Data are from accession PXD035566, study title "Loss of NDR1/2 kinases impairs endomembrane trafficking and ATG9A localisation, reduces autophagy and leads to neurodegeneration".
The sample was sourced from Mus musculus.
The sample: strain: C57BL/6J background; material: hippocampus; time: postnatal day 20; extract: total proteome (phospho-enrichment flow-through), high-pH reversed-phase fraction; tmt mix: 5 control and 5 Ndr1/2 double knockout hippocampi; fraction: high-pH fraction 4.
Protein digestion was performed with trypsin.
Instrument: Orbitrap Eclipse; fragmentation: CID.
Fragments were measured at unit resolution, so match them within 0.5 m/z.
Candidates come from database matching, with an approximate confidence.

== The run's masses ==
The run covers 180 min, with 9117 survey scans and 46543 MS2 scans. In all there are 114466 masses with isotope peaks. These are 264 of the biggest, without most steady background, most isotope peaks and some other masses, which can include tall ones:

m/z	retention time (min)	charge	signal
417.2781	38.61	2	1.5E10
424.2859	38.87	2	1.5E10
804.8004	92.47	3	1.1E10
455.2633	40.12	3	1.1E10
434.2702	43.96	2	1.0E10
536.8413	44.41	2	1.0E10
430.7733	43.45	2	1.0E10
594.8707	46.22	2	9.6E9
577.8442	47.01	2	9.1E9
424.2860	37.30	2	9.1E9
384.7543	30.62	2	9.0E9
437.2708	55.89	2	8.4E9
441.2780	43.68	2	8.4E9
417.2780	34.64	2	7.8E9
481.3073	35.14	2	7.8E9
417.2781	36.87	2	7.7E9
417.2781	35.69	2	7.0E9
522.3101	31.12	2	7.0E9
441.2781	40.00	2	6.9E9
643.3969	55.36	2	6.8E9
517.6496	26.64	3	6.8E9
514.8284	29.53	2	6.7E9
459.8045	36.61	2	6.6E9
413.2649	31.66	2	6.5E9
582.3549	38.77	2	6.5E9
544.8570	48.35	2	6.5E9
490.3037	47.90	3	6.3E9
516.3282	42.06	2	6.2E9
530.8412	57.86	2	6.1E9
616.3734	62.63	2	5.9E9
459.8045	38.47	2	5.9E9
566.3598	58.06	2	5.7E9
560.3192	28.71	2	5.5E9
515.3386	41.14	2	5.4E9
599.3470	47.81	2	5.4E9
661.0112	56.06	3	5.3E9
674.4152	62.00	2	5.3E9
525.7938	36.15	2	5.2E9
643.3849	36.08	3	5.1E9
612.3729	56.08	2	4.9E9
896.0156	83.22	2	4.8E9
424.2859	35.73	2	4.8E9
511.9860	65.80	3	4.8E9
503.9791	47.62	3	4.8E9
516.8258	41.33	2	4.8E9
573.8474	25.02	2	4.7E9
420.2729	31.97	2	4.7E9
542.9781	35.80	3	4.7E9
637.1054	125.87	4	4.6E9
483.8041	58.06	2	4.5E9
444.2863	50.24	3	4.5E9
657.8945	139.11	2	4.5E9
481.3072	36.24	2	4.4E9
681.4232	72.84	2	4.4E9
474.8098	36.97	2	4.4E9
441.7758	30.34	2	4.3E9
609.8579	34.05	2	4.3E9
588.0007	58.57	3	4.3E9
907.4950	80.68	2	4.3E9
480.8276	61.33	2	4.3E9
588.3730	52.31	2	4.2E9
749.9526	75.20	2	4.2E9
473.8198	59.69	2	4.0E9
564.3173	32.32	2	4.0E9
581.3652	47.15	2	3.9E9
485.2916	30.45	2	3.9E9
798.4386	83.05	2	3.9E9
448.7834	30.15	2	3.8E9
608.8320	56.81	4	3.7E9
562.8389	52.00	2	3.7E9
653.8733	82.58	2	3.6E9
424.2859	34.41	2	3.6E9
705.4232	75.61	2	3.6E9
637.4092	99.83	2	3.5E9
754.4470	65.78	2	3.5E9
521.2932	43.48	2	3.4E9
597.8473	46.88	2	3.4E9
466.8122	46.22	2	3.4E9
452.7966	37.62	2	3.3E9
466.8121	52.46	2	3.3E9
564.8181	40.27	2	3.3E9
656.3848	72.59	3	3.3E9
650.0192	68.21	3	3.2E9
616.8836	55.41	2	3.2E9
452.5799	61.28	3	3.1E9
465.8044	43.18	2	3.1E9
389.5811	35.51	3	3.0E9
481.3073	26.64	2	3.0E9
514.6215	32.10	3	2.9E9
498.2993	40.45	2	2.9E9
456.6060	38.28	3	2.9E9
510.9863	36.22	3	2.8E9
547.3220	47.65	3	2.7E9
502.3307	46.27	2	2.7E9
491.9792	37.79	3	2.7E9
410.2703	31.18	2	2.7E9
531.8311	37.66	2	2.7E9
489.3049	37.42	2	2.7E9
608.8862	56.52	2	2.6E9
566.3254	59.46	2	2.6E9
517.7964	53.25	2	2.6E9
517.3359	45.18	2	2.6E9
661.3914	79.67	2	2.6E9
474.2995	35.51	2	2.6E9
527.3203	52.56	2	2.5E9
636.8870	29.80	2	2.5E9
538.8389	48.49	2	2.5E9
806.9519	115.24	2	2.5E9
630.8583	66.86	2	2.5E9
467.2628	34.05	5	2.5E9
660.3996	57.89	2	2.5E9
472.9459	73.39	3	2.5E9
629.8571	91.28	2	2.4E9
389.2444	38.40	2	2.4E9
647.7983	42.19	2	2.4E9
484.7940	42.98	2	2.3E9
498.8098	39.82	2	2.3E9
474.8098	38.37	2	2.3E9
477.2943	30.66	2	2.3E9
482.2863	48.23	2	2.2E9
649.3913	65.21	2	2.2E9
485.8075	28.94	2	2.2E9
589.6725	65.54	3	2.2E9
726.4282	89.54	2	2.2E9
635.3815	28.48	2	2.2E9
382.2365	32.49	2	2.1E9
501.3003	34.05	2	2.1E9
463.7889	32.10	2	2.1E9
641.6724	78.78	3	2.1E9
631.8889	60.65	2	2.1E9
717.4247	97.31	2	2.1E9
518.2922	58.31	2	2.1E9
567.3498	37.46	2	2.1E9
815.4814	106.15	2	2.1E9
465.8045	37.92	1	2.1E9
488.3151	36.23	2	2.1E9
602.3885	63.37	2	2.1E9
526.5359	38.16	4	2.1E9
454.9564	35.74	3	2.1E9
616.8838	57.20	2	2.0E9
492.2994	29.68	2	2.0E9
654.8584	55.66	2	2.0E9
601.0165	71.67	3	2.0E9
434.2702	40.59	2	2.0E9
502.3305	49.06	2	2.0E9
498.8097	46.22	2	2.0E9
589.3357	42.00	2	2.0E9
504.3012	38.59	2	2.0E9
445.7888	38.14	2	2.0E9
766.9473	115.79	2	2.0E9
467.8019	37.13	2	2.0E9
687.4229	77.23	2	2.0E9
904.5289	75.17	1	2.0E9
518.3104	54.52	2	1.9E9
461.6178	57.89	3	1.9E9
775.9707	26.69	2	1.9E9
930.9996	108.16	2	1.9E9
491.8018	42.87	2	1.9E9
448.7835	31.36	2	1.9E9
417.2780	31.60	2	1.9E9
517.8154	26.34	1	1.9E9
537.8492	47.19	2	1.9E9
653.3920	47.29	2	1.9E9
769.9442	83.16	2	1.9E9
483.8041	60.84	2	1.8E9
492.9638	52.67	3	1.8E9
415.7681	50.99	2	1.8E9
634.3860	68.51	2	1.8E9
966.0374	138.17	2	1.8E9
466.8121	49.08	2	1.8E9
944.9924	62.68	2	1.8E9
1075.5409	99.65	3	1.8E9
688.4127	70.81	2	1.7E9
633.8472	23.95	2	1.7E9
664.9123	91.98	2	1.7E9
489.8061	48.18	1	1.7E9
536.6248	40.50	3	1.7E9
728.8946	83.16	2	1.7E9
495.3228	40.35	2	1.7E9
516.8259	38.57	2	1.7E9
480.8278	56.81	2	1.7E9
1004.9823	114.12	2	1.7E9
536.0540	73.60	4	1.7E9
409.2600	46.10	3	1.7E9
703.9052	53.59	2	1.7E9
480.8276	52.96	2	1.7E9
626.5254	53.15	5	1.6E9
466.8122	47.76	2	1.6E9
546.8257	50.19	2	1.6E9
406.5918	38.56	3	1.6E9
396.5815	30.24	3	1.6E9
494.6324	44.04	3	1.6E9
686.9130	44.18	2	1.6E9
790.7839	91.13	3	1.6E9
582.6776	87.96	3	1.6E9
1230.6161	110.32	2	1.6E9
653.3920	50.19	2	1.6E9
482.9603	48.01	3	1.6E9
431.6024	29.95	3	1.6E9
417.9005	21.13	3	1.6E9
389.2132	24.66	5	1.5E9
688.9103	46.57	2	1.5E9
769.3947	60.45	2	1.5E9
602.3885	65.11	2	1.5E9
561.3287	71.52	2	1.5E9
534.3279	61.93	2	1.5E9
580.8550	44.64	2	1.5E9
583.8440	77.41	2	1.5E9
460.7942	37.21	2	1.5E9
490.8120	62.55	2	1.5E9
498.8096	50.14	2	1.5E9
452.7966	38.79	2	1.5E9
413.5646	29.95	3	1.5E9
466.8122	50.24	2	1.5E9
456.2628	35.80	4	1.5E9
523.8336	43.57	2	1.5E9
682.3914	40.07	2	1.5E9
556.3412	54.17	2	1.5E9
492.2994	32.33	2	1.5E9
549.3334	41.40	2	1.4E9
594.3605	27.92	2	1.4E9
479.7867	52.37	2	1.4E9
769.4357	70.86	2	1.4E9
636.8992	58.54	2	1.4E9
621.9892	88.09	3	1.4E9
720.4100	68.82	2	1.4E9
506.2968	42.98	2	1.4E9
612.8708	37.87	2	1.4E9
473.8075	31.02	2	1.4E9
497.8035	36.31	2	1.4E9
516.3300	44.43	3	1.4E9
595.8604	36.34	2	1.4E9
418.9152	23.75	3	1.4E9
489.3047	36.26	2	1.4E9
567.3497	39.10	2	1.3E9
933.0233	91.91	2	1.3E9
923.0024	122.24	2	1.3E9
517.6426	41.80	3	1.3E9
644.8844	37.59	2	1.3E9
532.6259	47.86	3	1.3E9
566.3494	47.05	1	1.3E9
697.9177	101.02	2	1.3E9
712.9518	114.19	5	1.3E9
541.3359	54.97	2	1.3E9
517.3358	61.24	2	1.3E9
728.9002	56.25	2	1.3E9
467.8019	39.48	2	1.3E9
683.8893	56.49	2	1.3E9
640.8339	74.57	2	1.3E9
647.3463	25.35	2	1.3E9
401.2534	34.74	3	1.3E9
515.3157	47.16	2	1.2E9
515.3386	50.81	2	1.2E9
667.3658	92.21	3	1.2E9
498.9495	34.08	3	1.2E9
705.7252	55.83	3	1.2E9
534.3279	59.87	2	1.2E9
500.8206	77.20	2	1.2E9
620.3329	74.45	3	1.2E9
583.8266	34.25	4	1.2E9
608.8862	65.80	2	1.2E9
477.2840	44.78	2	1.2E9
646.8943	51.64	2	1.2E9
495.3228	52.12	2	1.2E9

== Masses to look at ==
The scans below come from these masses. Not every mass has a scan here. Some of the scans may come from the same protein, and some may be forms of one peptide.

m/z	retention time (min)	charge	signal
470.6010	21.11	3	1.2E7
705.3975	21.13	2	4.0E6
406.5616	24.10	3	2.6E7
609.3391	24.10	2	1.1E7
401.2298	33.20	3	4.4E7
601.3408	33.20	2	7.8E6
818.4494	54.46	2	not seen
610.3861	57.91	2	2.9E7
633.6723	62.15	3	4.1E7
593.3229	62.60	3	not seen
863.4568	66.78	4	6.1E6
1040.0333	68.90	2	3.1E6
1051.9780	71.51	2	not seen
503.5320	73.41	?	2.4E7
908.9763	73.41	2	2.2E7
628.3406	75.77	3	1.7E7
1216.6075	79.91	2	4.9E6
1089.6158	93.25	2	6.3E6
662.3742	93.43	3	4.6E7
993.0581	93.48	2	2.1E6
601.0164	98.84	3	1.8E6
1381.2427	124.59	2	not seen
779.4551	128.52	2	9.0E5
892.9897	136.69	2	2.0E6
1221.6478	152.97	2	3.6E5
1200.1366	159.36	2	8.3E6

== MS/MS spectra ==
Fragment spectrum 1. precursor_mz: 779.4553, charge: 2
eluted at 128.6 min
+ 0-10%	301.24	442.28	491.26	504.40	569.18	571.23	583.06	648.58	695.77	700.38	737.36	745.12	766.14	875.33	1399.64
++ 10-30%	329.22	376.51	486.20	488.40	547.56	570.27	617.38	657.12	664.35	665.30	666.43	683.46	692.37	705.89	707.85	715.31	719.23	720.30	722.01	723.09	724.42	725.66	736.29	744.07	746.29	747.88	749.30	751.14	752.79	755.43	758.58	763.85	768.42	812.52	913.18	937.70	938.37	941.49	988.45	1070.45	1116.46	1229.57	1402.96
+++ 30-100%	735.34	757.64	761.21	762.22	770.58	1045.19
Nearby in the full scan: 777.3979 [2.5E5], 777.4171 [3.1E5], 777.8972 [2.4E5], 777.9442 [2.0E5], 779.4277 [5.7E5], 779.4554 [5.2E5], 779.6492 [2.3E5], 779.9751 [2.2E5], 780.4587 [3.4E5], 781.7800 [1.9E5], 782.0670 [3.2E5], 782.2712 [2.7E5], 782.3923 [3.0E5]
Ion assignments: y5 (617.38), y6 (746.29), y7 (875.33), y8 (988.45), y9 (1116.46), y10 (1229.57), b1 (329.22), b2 (442.28), b3 (570.27), b4 (683.46), b5 (812.52), b6 (941.49), b7 (1070.45), b4-H2O (665.30), b4-NH3 (666.43), a1 (301.24), parent-H2O(2+) (770.58)
Leading candidate: [TMT6plex]-VLQLEEELSLR, 99%
From: CAP-Gly domain-containing linker protein 2 (Clip2, Q9Z0H8)

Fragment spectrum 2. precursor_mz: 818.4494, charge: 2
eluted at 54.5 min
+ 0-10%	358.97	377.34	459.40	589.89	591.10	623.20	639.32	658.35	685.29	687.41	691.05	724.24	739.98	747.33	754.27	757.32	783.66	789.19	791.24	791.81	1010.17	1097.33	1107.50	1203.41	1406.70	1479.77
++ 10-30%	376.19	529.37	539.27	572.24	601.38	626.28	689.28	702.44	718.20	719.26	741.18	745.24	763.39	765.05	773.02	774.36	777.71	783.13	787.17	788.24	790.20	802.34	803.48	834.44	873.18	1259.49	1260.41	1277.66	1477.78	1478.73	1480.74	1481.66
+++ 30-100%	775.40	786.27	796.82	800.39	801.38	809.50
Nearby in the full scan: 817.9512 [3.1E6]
Ion assignments: y1 (376.19), y2 (539.27), y3 (626.28), y4 (763.39), y5 (834.44), y7 (1107.50), y9 (1277.66), y9(2+) (639.32), b3 (529.37), b4 (689.28), b9 (1260.41), a5 (774.36), parent-H2O(2+) (809.50), y1 13C (377.34)
Leading candidate: [TMT6plex]-EGIC[Carbamidomethyl]IAHSYK[TMT6plex], 99%
From: Metabotropic glutamate receptor 5 (Grm5, Q3UVX5)

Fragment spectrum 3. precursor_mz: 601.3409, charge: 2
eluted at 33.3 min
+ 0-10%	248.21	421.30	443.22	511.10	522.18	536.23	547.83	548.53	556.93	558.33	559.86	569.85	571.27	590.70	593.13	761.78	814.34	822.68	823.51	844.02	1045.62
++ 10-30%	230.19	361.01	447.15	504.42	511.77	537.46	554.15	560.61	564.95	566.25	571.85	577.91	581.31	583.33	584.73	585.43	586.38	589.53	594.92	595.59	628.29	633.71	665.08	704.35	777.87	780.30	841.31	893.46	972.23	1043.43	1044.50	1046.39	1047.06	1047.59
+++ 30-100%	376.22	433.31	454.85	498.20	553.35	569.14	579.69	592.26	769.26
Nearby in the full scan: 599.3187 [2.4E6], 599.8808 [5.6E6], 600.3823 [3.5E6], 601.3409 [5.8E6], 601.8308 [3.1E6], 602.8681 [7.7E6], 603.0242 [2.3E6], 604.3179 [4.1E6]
Ion assignments: y1 (376.22), y2 (433.31), y5 (704.35), y6 (841.31), y6(2+) (421.30), b1 (361.01), b2 (498.20), b5 (769.26), a3 (569.14), parent-H2O(2+) (592.26)
Leading candidate: [TMT6plex]-MHVGDGK[TMT6plex], 85%; alternatively other, 15%
From: Metabotropic glutamate receptor 5 (Grm5, Q3UVX5) (or a close relative)

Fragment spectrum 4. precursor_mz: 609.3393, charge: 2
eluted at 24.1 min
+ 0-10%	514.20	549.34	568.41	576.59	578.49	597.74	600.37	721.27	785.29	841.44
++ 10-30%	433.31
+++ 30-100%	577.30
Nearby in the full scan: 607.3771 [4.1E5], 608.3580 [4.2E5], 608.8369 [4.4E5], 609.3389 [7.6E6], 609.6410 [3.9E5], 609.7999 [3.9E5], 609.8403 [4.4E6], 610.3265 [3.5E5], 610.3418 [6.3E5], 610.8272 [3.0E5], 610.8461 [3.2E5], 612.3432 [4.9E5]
Relative to scan 3, the neutral mass is about 16.00 Da heavier. The peaks in common include that scan's y2 and y6. Shifted by that mass: that scan's b5 to 785.29.
Ion assignments: y2 (433.31), y6 (841.44), b5 (785.29), parent-H2O(2+) (600.37)
Leading candidate: [TMT6plex]-M[Oxidation]HVGDGK[TMT6plex], 99%
From: Metabotropic glutamate receptor 5 (Grm5, Q3UVX5) (or a close relative)

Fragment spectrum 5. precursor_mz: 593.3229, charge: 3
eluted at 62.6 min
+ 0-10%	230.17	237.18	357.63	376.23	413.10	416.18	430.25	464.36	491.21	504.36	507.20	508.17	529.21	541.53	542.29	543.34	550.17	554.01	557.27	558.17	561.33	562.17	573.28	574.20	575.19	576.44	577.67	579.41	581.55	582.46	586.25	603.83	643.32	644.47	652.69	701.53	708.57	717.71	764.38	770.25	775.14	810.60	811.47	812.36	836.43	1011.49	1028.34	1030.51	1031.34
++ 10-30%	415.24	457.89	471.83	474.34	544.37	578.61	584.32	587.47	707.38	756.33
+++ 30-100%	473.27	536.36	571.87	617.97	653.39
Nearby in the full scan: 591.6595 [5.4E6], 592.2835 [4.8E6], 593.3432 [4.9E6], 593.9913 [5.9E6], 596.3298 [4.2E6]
Ion assignments: y1 (376.23), y2 (473.27), y3 (544.37), y4 (707.38), y5 (836.43), b2 (464.36), b5(2+) (415.24), b6(2+) (471.83), b7(2+) (536.36), b8(2+) (617.97), b9(2+) (653.39), a3 (573.28), parent-H2O(3+) (587.47), y2 13C (474.34), y4 13C (708.57)
Leading candidate: [TMT6plex]-SM[Oxidation]HLDIEYAPK[TMT6plex], 99%
From: Neural cell adhesion molecule 2 (Ncam2, O35136)

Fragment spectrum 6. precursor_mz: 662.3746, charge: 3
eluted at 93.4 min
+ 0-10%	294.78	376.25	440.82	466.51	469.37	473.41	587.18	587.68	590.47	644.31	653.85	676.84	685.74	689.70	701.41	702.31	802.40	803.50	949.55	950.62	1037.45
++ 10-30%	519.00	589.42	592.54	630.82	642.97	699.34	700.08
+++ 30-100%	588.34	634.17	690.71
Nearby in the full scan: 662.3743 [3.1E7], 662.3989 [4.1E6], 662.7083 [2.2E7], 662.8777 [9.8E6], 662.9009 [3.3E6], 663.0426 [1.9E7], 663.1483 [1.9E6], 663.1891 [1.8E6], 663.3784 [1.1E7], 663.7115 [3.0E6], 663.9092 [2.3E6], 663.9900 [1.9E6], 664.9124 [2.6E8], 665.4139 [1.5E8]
Ion assignments: y1 (376.25), y3 (588.34), y3(2+) (294.78), y4 (701.41), y5 (802.40), y6 (949.55), b7(2+) (469.37), b8(2+) (519.00), b9(2+) (592.54), b10(2+) (642.97), b11(2+) (699.34), b11-H2O(2+) (690.71), y3 13C (589.42), y4 13C (702.31), y5 13C (803.50), y6 13C (950.62)
Leading candidate: [TMT6plex]-EGHEVVGVFTIPDK[TMT6plex], 99%
From: Cytosolic 10-formyltetrahydrofolate dehydrogenase (Aldh1l1, Q8R0Y6)

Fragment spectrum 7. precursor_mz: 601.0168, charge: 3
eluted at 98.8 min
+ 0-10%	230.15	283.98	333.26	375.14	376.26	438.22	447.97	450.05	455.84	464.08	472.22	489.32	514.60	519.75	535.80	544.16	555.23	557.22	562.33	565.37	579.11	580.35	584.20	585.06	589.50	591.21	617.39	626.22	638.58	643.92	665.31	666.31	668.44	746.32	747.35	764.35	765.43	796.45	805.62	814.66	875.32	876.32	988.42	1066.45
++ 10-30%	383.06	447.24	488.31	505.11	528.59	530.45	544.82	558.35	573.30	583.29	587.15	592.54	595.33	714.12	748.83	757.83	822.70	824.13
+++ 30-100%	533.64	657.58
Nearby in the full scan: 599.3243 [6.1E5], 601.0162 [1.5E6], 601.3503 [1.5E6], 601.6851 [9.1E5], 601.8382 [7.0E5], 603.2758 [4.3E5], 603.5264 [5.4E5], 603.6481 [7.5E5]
Against scan 1, this peptide measures about 243.13 Da heavier. Recurring here: scan 1's y5, y6, y7 and y8.
Ion assignments: y3 (375.14), y4 (488.31), y5 (617.39), y6 (746.32), y7 (875.32), y7(2+) (438.22), y8 (988.42), b6(2+) (464.08), b7(2+) (528.59), b9(2+) (657.58), b10(2+) (714.12), b11(2+) (757.83), b4-NH3 (668.44), b5-NH3 (796.45), b11-H2O(2+) or b11-NH3(2+) (748.83), parent-H2O(3+) (595.33), y4 13C (489.32), y6 13C (747.35)
Leading candidate: [TMT6plex]-SRVLQLEEELSLR, 99%
From: CAP-Gly domain-containing linker protein 2 (Clip2, Q9Z0H8)

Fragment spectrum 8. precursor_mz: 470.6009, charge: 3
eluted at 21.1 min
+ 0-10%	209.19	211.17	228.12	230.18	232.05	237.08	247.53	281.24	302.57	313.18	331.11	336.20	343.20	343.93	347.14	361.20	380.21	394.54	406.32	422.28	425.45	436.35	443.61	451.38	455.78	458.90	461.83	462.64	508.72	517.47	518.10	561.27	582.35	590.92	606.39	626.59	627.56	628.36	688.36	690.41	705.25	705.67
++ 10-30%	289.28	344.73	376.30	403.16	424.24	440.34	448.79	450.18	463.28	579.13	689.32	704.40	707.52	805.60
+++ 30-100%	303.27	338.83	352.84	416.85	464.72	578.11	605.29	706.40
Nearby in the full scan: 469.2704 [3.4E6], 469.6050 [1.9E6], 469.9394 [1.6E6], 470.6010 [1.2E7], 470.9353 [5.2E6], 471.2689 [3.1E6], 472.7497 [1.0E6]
Ion assignments: y1 (376.30), y2 (463.28), y4 (706.40), y5(2+) (403.16), b1 (331.11), b3 (605.29), b4 (704.40), b4(2+) (352.84), b5(2+) (416.85), y3-NH3 (561.27), y4-H2O (688.36), y4-NH3 (689.32), y4-H2O(2+) (344.73), b2-H2O (450.18), a2 (440.34), a1 or b3(2+) (303.27), parent-H2O(3+) (464.72), b3 13C (606.39), y4-NH3 13C (690.41), b4 13C (705.25), y4 13C (707.52)
Leading candidate: [TMT6plex]-THHVQDSK[TMT6plex], 99%
From: Metabotropic glutamate receptor 5 (Grm5, Q3UVX5)

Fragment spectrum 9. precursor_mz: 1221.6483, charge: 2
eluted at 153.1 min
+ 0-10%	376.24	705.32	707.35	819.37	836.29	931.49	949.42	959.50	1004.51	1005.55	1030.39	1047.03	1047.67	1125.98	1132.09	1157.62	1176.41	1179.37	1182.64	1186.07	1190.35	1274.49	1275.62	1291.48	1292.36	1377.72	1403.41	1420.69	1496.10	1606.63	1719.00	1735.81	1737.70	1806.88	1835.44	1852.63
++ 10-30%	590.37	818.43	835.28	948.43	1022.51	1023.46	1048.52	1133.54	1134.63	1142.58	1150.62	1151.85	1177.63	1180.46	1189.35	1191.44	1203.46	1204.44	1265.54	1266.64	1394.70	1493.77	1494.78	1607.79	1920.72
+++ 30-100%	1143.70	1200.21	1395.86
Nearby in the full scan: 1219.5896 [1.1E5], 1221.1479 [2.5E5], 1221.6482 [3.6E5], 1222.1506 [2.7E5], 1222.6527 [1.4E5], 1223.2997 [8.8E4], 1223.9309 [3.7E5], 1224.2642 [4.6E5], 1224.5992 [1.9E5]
Ion assignments: y1 (376.24), y4 (707.35), y8 (1177.63), y15(2+) (1022.51), b9 (1265.54), b11 (1493.77), b12 (1606.63), b13 (1735.81), y5-H2O (818.43), y6-H2O (931.49), y7-NH3 (1047.67), b5-NH3 (705.32), b7-NH3 (948.43), b13-NH3 (1719.00)
Leading candidate: [TMT6plex]-IGGHQRSM[Dioxidation]HLDIEYAPK[TMT6plex], 40%; alternatively [TMT6plex]-ILYTDMVAC[Carbamidomethyl]VVPSEC[Carbamidomethyl]VK[TMT6plex], 15%; alternatively other, 45%
More than one peptide fits the precursor and some of the fragments.
From: Neural cell adhesion molecule 2 (Ncam2, O35136), if the peptide is right

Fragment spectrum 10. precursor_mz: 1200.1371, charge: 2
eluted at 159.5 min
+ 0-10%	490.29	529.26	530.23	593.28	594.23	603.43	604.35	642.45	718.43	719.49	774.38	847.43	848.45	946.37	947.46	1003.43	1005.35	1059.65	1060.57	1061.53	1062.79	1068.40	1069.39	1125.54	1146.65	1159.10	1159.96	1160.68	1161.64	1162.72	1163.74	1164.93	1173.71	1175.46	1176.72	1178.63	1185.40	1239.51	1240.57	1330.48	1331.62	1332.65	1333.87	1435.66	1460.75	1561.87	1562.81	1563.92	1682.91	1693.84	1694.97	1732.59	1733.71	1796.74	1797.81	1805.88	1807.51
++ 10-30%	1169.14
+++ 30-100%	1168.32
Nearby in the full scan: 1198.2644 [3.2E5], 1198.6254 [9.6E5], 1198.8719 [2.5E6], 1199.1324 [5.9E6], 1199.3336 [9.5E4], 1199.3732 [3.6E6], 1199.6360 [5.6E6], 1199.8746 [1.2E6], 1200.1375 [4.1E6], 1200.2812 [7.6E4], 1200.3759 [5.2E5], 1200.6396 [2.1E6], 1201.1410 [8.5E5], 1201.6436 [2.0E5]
Ion assignments: nothing assigned
Leading candidate: unknown

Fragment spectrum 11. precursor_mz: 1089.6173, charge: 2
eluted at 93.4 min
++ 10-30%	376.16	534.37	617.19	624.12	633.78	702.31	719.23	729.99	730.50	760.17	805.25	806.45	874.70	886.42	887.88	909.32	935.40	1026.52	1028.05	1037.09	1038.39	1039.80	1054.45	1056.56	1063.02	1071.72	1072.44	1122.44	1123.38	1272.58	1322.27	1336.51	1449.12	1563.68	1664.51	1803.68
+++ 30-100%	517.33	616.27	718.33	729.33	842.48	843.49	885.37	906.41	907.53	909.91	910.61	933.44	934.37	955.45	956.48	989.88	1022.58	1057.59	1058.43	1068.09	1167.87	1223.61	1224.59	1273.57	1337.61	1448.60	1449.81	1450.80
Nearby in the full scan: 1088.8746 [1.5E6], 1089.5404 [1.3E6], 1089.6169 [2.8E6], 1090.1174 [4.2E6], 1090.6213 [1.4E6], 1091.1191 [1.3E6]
Ion assignments: y1 (376.16), y3 (534.37), y5 (718.33), y6 (805.25), y7 (906.41), y9 (1122.44), y10 (1223.61), y11 (1336.51), y12 (1449.81), b3 (517.33), b4 (616.27), b5 (729.33), b6 (842.48), b7 (955.45), b8 (1056.56), b10 (1272.58), b4 13C (617.19), y5 13C (719.23), y7 13C (907.53), b7 13C (956.48), y12 13C (1450.80)
Leading candidate: [TMT6plex]-GTEVIIITTDTSPSGTK[TMT6plex], 99%
From: Ankyrin repeat domain 34A (Ankrd34a, B2RW11)

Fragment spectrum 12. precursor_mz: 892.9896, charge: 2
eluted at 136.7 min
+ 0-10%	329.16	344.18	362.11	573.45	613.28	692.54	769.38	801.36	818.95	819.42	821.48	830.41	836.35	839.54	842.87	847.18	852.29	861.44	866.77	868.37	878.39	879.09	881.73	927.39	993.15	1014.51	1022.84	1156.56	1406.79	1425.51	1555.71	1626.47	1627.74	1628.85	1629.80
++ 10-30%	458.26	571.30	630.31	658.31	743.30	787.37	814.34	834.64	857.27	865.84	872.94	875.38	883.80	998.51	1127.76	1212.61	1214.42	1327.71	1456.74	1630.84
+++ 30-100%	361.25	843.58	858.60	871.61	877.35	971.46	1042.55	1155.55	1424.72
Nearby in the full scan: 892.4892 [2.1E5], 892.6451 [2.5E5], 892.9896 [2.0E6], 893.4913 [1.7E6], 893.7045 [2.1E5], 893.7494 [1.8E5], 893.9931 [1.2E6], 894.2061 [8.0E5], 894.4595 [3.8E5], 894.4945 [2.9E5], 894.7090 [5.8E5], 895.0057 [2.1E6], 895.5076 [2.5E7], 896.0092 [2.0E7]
Ion assignments: y2 (361.25), y6 (743.30), y7 (814.34), y8 (927.39), y9 (998.51), y11 (1214.42), y12 (1327.71), y13 (1456.74), b1 (329.16), b2 (458.26), b3 (571.30), b4 (658.31), b5 (787.37), b6 (858.60), b7 (971.46), b8 (1042.55), b9 (1155.55), b10 (1212.61), b12 (1424.72), y2-NH3 (344.18), y5-NH3 (613.28), b5-H2O (769.38), b12-H2O (1406.79), a6 (830.41), a8 (1014.51), y5 or a4 (630.31), parent-H2O(2+) (883.80), y2 13C (362.11), b9 13C (1156.56)
Leading candidate: [TMT6plex]-VELSEALALGPDWR, 99%
From: U8 snoRNA-decapping enzyme (Nudt16, Q6P3D0)

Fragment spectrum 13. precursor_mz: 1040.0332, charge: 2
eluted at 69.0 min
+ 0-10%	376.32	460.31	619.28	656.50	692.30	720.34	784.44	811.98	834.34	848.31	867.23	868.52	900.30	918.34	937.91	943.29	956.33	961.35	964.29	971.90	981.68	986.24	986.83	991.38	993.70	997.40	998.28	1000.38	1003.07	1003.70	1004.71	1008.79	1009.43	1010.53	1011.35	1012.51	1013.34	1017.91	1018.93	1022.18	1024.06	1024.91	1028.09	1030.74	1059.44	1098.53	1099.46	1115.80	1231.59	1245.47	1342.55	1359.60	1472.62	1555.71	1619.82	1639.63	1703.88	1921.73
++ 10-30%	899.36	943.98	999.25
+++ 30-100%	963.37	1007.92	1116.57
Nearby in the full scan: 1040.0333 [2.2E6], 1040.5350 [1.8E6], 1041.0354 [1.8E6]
Ion assignments: y1 (376.32), y4 (619.28), y6 (834.34), y8 (1059.44), y9 (1116.57), y10 (1231.59), y12 (1472.62), b2 (460.31), b5 (848.31), b6 (963.37), b14 (1703.88), y9-H2O (1098.53), b6 13C (964.29)
Leading candidate: [TMT6plex]-MVM[Oxidation]IQDGPQNTGADK[TMT6plex], 90%; alternatively [TMT6plex]-M[Oxidation]VMIQDGPQNTGADK[TMT6plex], 10%
The peaks do not settle the modification site.
From: Far upstream element-binding protein 1 (Fubp1, Q91WJ8)

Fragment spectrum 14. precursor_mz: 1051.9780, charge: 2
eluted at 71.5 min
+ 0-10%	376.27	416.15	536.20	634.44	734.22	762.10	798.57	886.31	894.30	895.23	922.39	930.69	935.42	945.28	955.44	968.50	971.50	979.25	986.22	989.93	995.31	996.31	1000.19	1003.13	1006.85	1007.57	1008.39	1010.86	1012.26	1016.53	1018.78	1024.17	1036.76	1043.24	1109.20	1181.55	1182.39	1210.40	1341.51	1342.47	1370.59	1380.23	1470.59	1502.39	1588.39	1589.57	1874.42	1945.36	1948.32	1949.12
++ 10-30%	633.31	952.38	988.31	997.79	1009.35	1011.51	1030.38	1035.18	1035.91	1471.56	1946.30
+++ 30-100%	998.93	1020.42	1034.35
Ion assignments: y1 (376.27), y2 (536.20), y3 (633.31), y4 (734.22), y6 (995.31), b2 (416.15), b6 (922.39), b10 (1470.59), parent-H2O(2+) (1043.24), y3 13C (634.44)
Leading candidate: [TMT6plex]-GEVSC[Carbamidomethyl]C[Carbamidomethyl]WTC[Carbamidomethyl]TPC[Carbamidomethyl]K[TMT6plex], 90%
From: Metabotropic glutamate receptor 5 (Grm5, Q3UVX5)

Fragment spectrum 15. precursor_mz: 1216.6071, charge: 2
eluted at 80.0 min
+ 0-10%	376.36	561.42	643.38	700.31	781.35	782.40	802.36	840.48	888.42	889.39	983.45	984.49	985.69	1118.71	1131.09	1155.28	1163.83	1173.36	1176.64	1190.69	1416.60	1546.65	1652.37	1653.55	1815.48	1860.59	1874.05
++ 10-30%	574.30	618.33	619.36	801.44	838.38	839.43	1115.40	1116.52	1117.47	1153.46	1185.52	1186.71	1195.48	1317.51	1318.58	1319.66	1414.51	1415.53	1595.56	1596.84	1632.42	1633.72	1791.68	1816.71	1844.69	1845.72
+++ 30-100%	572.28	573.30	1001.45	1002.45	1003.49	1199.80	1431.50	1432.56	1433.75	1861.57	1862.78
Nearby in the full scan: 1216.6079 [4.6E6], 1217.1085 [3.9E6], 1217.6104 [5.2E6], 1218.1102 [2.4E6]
Ion assignments: y1 (376.36), y3 (561.42), y4 (618.33), y5 (781.35), y6 (838.38), y8 (1116.52), y10 (1317.51), y11 (1431.50), b4 (572.28), b5 (643.38), b6 (700.31), b7 (801.44), b8 (888.42), b10 (1115.40), b11-NH3 (1185.52), b15-H2O (1633.72), y7 or b9 (1001.45), b13-NH3 or y11-NH3 (1414.51), b4 13C (573.30), b7 13C (802.36), b8 13C (889.39), y8 13C (1117.47)
Leading candidate: [TMT6plex]-IGGDAGTSLNSNDYGYGGQK[TMT6plex], 99%
From: Far upstream element-binding protein 1 (Fubp1, Q91WJ8)

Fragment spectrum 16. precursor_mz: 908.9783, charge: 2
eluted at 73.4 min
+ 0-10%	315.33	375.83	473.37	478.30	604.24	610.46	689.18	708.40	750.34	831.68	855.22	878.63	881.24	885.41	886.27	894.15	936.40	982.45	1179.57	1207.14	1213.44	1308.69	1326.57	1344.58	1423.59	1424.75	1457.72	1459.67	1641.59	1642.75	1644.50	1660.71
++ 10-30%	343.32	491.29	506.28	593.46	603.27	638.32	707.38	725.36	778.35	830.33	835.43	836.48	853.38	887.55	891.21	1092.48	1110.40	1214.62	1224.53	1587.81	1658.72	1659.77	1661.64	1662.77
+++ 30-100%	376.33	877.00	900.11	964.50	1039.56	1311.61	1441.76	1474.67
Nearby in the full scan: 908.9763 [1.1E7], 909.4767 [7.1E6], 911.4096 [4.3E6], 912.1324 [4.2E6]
Ion assignments: y1 (376.33), y2 (491.29), y3 (638.32), y4 (725.36), y5 (853.38), y6 (982.45), y7 (1039.56), y8 (1110.40), y9 (1224.53), y10 (1311.61), y11 (1474.67), b1 (343.32), b2 (506.28), b3 (593.46), b4 (707.38), b5 (778.35), b6 (835.43), b7 (964.50), b8 (1092.48), b9 (1179.57), b10 (1326.57), b11 (1441.76), y2-H2O (473.37), y5-NH3 (836.48), y11-NH3 (1457.72), b10-H2O (1308.69), b11-H2O (1423.59), a1 (315.33), a2 (478.30), a5 (750.34), a7 (936.40), parent-H2O(2+) (900.11)
Leading candidate: [TMT6plex]-IYSNAGEQSFDK[TMT6plex], 99%
From: Metabotropic glutamate receptor 5 (Grm5, Q3UVX5)

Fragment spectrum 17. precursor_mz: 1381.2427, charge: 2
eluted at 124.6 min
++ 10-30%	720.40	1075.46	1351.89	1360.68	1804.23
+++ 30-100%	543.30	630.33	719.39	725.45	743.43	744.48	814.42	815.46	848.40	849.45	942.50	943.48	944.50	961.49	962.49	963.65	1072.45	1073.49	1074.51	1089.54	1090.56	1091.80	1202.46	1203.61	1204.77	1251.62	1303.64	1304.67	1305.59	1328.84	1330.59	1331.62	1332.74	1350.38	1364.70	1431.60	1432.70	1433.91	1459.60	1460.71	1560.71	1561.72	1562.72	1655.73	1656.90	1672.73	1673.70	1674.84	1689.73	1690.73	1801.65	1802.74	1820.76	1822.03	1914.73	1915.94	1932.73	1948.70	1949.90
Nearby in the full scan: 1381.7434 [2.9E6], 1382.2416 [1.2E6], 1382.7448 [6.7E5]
Ion assignments: y4 (719.39), y5 (848.40), y6 (961.49), y7 (1089.54), y9 (1303.64), y10 (1431.60), y11 (1560.71), b3 (543.30), b4 (630.33), b5 (743.43), b6 (814.42), b7 (942.50), b8 (1073.49), b10 (1330.59), b13 (1672.73), y4 13C (720.40), b5 13C (744.48), b6 13C (815.46), y6 13C (962.49), b8 13C (1074.51)
Leading candidate: [TMT6plex]-EALSLAQMQEQTLQLEQQSK[TMT6plex], 99%
From: ATPase family AAA domain-containing protein 3A (Atad3a, Q925I1)

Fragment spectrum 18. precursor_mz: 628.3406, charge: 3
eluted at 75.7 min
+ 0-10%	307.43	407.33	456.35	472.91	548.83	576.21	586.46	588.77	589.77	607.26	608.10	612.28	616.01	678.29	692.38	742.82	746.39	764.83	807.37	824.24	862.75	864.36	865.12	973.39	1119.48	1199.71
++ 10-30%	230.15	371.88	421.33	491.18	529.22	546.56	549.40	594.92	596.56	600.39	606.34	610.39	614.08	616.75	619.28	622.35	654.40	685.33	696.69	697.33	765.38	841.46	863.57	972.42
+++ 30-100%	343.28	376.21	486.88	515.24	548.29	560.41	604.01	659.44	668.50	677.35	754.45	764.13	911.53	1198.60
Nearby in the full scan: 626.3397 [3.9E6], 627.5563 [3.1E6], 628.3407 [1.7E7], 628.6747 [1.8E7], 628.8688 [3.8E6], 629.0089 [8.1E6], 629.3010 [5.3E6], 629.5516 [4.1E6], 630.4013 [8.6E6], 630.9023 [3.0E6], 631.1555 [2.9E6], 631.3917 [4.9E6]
Ion assignments: y1 (376.21), y2 (491.18), y3 (548.29), y4 (677.35), y5 (764.13), y6 (911.53), y6(2+) (456.35), y9 (1198.60), b4 (685.33), b4(2+) (343.28), b5(2+) (371.88), b6 (841.46), b6(2+) (421.33), b7 (972.42), b7(2+) (486.88), b8 (1119.48), b8(2+) (560.41), b9(2+) (604.01), b10(2+) (668.50), b11(2+) (696.69), b12(2+) (754.45), y5-H2O (746.39), b9-H2O(2+) (594.92), parent-H2O(3+) (622.35), y4 13C (678.29), b7 13C (973.39), y9 13C (1199.71)
Leading candidate: [TMT6plex]-RAIDGVMFSEGDK[TMT6plex], 99%
From: Neural cell adhesion molecule 2 (Ncam2, O35136)

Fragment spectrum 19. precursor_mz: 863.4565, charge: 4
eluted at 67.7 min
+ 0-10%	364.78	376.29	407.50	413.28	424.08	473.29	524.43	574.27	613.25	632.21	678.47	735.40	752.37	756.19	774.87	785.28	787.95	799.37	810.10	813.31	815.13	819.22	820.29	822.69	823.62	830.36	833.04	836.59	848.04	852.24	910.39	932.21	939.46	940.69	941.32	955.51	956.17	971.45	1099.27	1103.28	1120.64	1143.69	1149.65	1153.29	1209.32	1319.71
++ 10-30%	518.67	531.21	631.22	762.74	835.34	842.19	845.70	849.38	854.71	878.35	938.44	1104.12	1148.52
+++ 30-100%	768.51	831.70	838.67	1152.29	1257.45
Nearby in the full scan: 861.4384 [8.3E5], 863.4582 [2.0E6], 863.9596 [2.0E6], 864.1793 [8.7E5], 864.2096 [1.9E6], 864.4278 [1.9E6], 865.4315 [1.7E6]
Ion assignments: y1 (376.29), y5 (813.31), y16(2+) (878.35), y18(2+) (955.51), y22(2+) (1152.29), y22(3+) (768.51), y24(2+) (1257.45), y24(3+) (838.67), b4 (574.27), b5 (631.22), b8 (938.44), b10 (1148.52), b27(2+) (1319.71), b5-H2O (613.25), b5 13C (632.21), b8 13C (939.46), b10 13C (1149.65)
Leading candidate: [TMT6plex]-GEGTGPPLPLPPAQPGAEGGGDRGAGDRPSPK[TMT6plex], 90%
From: ATPase family AAA domain-containing protein 3A (Atad3a, Q925I1)

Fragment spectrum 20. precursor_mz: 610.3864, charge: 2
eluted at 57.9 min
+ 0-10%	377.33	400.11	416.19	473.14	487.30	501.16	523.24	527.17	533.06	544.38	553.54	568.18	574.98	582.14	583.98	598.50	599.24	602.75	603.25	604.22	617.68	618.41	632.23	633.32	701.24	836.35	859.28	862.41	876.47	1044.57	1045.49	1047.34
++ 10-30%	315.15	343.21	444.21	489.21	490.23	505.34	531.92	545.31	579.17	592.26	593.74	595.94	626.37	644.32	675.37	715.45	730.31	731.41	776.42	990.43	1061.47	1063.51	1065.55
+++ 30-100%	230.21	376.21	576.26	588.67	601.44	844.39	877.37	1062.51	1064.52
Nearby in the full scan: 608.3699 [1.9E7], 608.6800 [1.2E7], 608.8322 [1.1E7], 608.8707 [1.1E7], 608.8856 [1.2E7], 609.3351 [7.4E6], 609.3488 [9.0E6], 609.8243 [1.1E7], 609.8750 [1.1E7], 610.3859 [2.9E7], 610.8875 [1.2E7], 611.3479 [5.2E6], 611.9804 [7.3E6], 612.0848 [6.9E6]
Ion assignments: y1 (376.21), y2 (505.34), y3 (576.26), y4 (675.37), y5 (776.42), y6 (877.37), b1 (343.21), b2 (444.21), b3 (545.31), b4 (644.32), b5 (715.45), b6 (844.39), y2-H2O (487.30), b4-H2O (626.37), a1 (315.15), a2 (416.19), parent-H2O(2+) (601.44), y1 13C (377.33)
Leading candidate: [TMT6plex]-LTTVAEK[TMT6plex], 99%
From: CAP-Gly domain-containing linker protein 2 (Clip2, Q9Z0H8)

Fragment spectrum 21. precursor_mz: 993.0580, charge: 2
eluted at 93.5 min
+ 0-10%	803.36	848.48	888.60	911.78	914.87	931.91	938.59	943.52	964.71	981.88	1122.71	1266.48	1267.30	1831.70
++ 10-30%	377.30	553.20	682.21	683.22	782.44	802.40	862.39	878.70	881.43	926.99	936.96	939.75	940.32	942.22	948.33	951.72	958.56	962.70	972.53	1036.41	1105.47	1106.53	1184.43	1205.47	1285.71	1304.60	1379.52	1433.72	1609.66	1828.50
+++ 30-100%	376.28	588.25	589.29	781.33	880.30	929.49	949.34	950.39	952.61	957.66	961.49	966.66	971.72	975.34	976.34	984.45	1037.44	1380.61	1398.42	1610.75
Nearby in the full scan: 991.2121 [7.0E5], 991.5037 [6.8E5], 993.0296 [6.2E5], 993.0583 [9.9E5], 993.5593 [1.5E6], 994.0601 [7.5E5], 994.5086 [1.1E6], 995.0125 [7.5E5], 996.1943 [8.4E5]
Same neutral mass as scan 6, in a different charge state and at about the same time. The peaks in common include scan 6's y1, y3, y5 and y6.
Ion assignments: y1 (376.28), y3 (588.25), y5 (802.40), y6 (949.34), y8 (1105.47), b3 (553.20), b4 (682.21), b5 (781.33), b6 (880.30), b8 (1036.41), b13 (1609.66), y10-H2O (1285.71), b6-H2O (862.39), b10-H2O (1266.48), b11-H2O (1379.52), y1 13C (377.30), y3 13C (589.29), b4 13C (683.22), b10-H2O 13C (1267.30)
Leading candidate: [TMT6plex]-EGHEVVGVFTIPDK[TMT6plex], 99%
From: Cytosolic 10-formyltetrahydrofolate dehydrogenase (Aldh1l1, Q8R0Y6)

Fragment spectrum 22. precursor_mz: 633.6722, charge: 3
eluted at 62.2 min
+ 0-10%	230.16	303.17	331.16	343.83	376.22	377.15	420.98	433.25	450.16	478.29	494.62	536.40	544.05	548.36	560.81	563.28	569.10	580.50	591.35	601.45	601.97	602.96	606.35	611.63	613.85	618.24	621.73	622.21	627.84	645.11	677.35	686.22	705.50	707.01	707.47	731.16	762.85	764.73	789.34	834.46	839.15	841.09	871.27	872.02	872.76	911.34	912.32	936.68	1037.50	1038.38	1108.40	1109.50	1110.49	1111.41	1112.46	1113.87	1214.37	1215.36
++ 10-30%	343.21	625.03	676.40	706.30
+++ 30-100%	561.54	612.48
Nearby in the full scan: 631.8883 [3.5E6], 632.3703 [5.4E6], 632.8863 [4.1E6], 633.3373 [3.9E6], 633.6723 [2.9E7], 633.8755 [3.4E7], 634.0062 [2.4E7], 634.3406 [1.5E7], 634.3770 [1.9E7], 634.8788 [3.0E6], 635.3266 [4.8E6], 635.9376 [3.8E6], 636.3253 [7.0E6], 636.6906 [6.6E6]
Compared with scan 18, this peptide measures about 15.99 Da heavier. Shared peaks include that scan's b4(2+), y1, y3 and y6. Shifted by that mass, divided by the ion's charge: scan 18's b10(2+) to 676.40, b12(2+) to 762.85.
Ion assignments: y1 (376.22), y3 (548.36), y6 (911.34), b4(2+) (343.21), b10(2+) (676.40), b12(2+) (762.85), y1 13C (377.15)
Leading candidate: [TMT6plex]-RAIDGVM[Oxidation]FSEGDK[TMT6plex], 99%
From: Neural cell adhesion molecule 2 (Ncam2, O35136)

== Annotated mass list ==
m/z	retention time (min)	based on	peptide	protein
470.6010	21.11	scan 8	[TMT6plex]-THHVQDSK[TMT6plex]	Grm5
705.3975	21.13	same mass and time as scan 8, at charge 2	[TMT6plex]-THHVQDSK[TMT6plex]	Grm5
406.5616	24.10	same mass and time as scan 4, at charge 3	[TMT6plex]-M[Oxidation]HVGDGK[TMT6plex]	Grm5 (or a close relative)
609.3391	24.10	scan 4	[TMT6plex]-M[Oxidation]HVGDGK[TMT6plex]	Grm5 (or a close relative)
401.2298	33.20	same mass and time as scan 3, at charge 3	[TMT6plex]-MHVGDGK[TMT6plex]	Grm5 (or a close relative)
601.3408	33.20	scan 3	[TMT6plex]-MHVGDGK[TMT6plex]	Grm5 (or a close relative)
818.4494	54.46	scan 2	[TMT6plex]-EGIC[Carbamidomethyl]IAHSYK[TMT6plex]	Grm5
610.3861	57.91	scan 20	[TMT6plex]-LTTVAEK[TMT6plex]	Clip2
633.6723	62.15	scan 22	[TMT6plex]-RAIDGVM[Oxidation]FSEGDK[TMT6plex]	Ncam2
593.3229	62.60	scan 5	[TMT6plex]-SM[Oxidation]HLDIEYAPK[TMT6plex]	Ncam2
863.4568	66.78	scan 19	[TMT6plex]-GEGTGPPLPLPPAQPGAEGGGDRGAGDRPSPK[TMT6plex]	Atad3a
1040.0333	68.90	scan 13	[TMT6plex]-MVM[Oxidation]IQDGPQNTGADK[TMT6plex] (site uncertain)	Fubp1
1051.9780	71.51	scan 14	[TMT6plex]-GEVSC[Carbamidomethyl]C[Carbamidomethyl]WTC[Carbamidomethyl]TPC[Carbamidomethyl]K[TMT6plex]	Grm5
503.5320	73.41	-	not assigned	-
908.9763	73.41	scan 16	[TMT6plex]-IYSNAGEQSFDK[TMT6plex]	Grm5
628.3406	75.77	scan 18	[TMT6plex]-RAIDGVMFSEGDK[TMT6plex]	Ncam2
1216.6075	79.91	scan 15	[TMT6plex]-IGGDAGTSLNSNDYGYGGQK[TMT6plex]	Fubp1
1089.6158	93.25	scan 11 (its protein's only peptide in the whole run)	[TMT6plex]-GTEVIIITTDTSPSGTK[TMT6plex]	Ankrd34a (rests on one peptide)
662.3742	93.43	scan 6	[TMT6plex]-EGHEVVGVFTIPDK[TMT6plex]	Aldh1l1
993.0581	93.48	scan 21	[TMT6plex]-EGHEVVGVFTIPDK[TMT6plex]	Aldh1l1
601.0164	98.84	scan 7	[TMT6plex]-SRVLQLEEELSLR	Clip2
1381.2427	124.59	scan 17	[TMT6plex]-EALSLAQMQEQTLQLEQQSK[TMT6plex]	Atad3a
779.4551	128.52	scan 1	[TMT6plex]-VLQLEEELSLR	Clip2
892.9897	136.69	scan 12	[TMT6plex]-VELSEALALGPDWR	Nudt16
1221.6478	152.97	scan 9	[TMT6plex]-IGGHQRSM[Dioxidation]HLDIEYAPK[TMT6plex] (only a guess)	Ncam2, if the peptide is right
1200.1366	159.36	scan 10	not assigned	-

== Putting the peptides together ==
- Scans 1, 7 and 20: 3 peptides of CAP-Gly domain-containing linker protein 2 (Clip2, Q9Z0H8). These scans cover residues 497-516 of its 1047 residues.
- Scans 2, 3, 4, 8, 14 and 16: 5 peptides of Metabotropic glutamate receptor 5 (Grm5, Q3UVX5). These scans cover residues 237-258, 388-395, 525-537 and 844-850 of its 1203 residues. 1 of the peptides could also come from a close relative.
- Scans 5, 18 and 22: 2 peptides of Neural cell adhesion molecule 2 (Ncam2, O35136). These scans cover residues 336-348 and 392-402 of its 837 residues. Scan 9 may belong here too.
- Scans 13 and 15: 2 peptides of Far upstream element-binding protein 1 (Fubp1, Q91WJ8). These scans cover residues 41-60 and 215-229 of its 651 residues.
- Scans 17 and 19: 2 peptides of ATPase family AAA domain-containing protein 3A (Atad3a, Q925I1). These scans cover residues 12-43 and 72-91 of its 591 residues.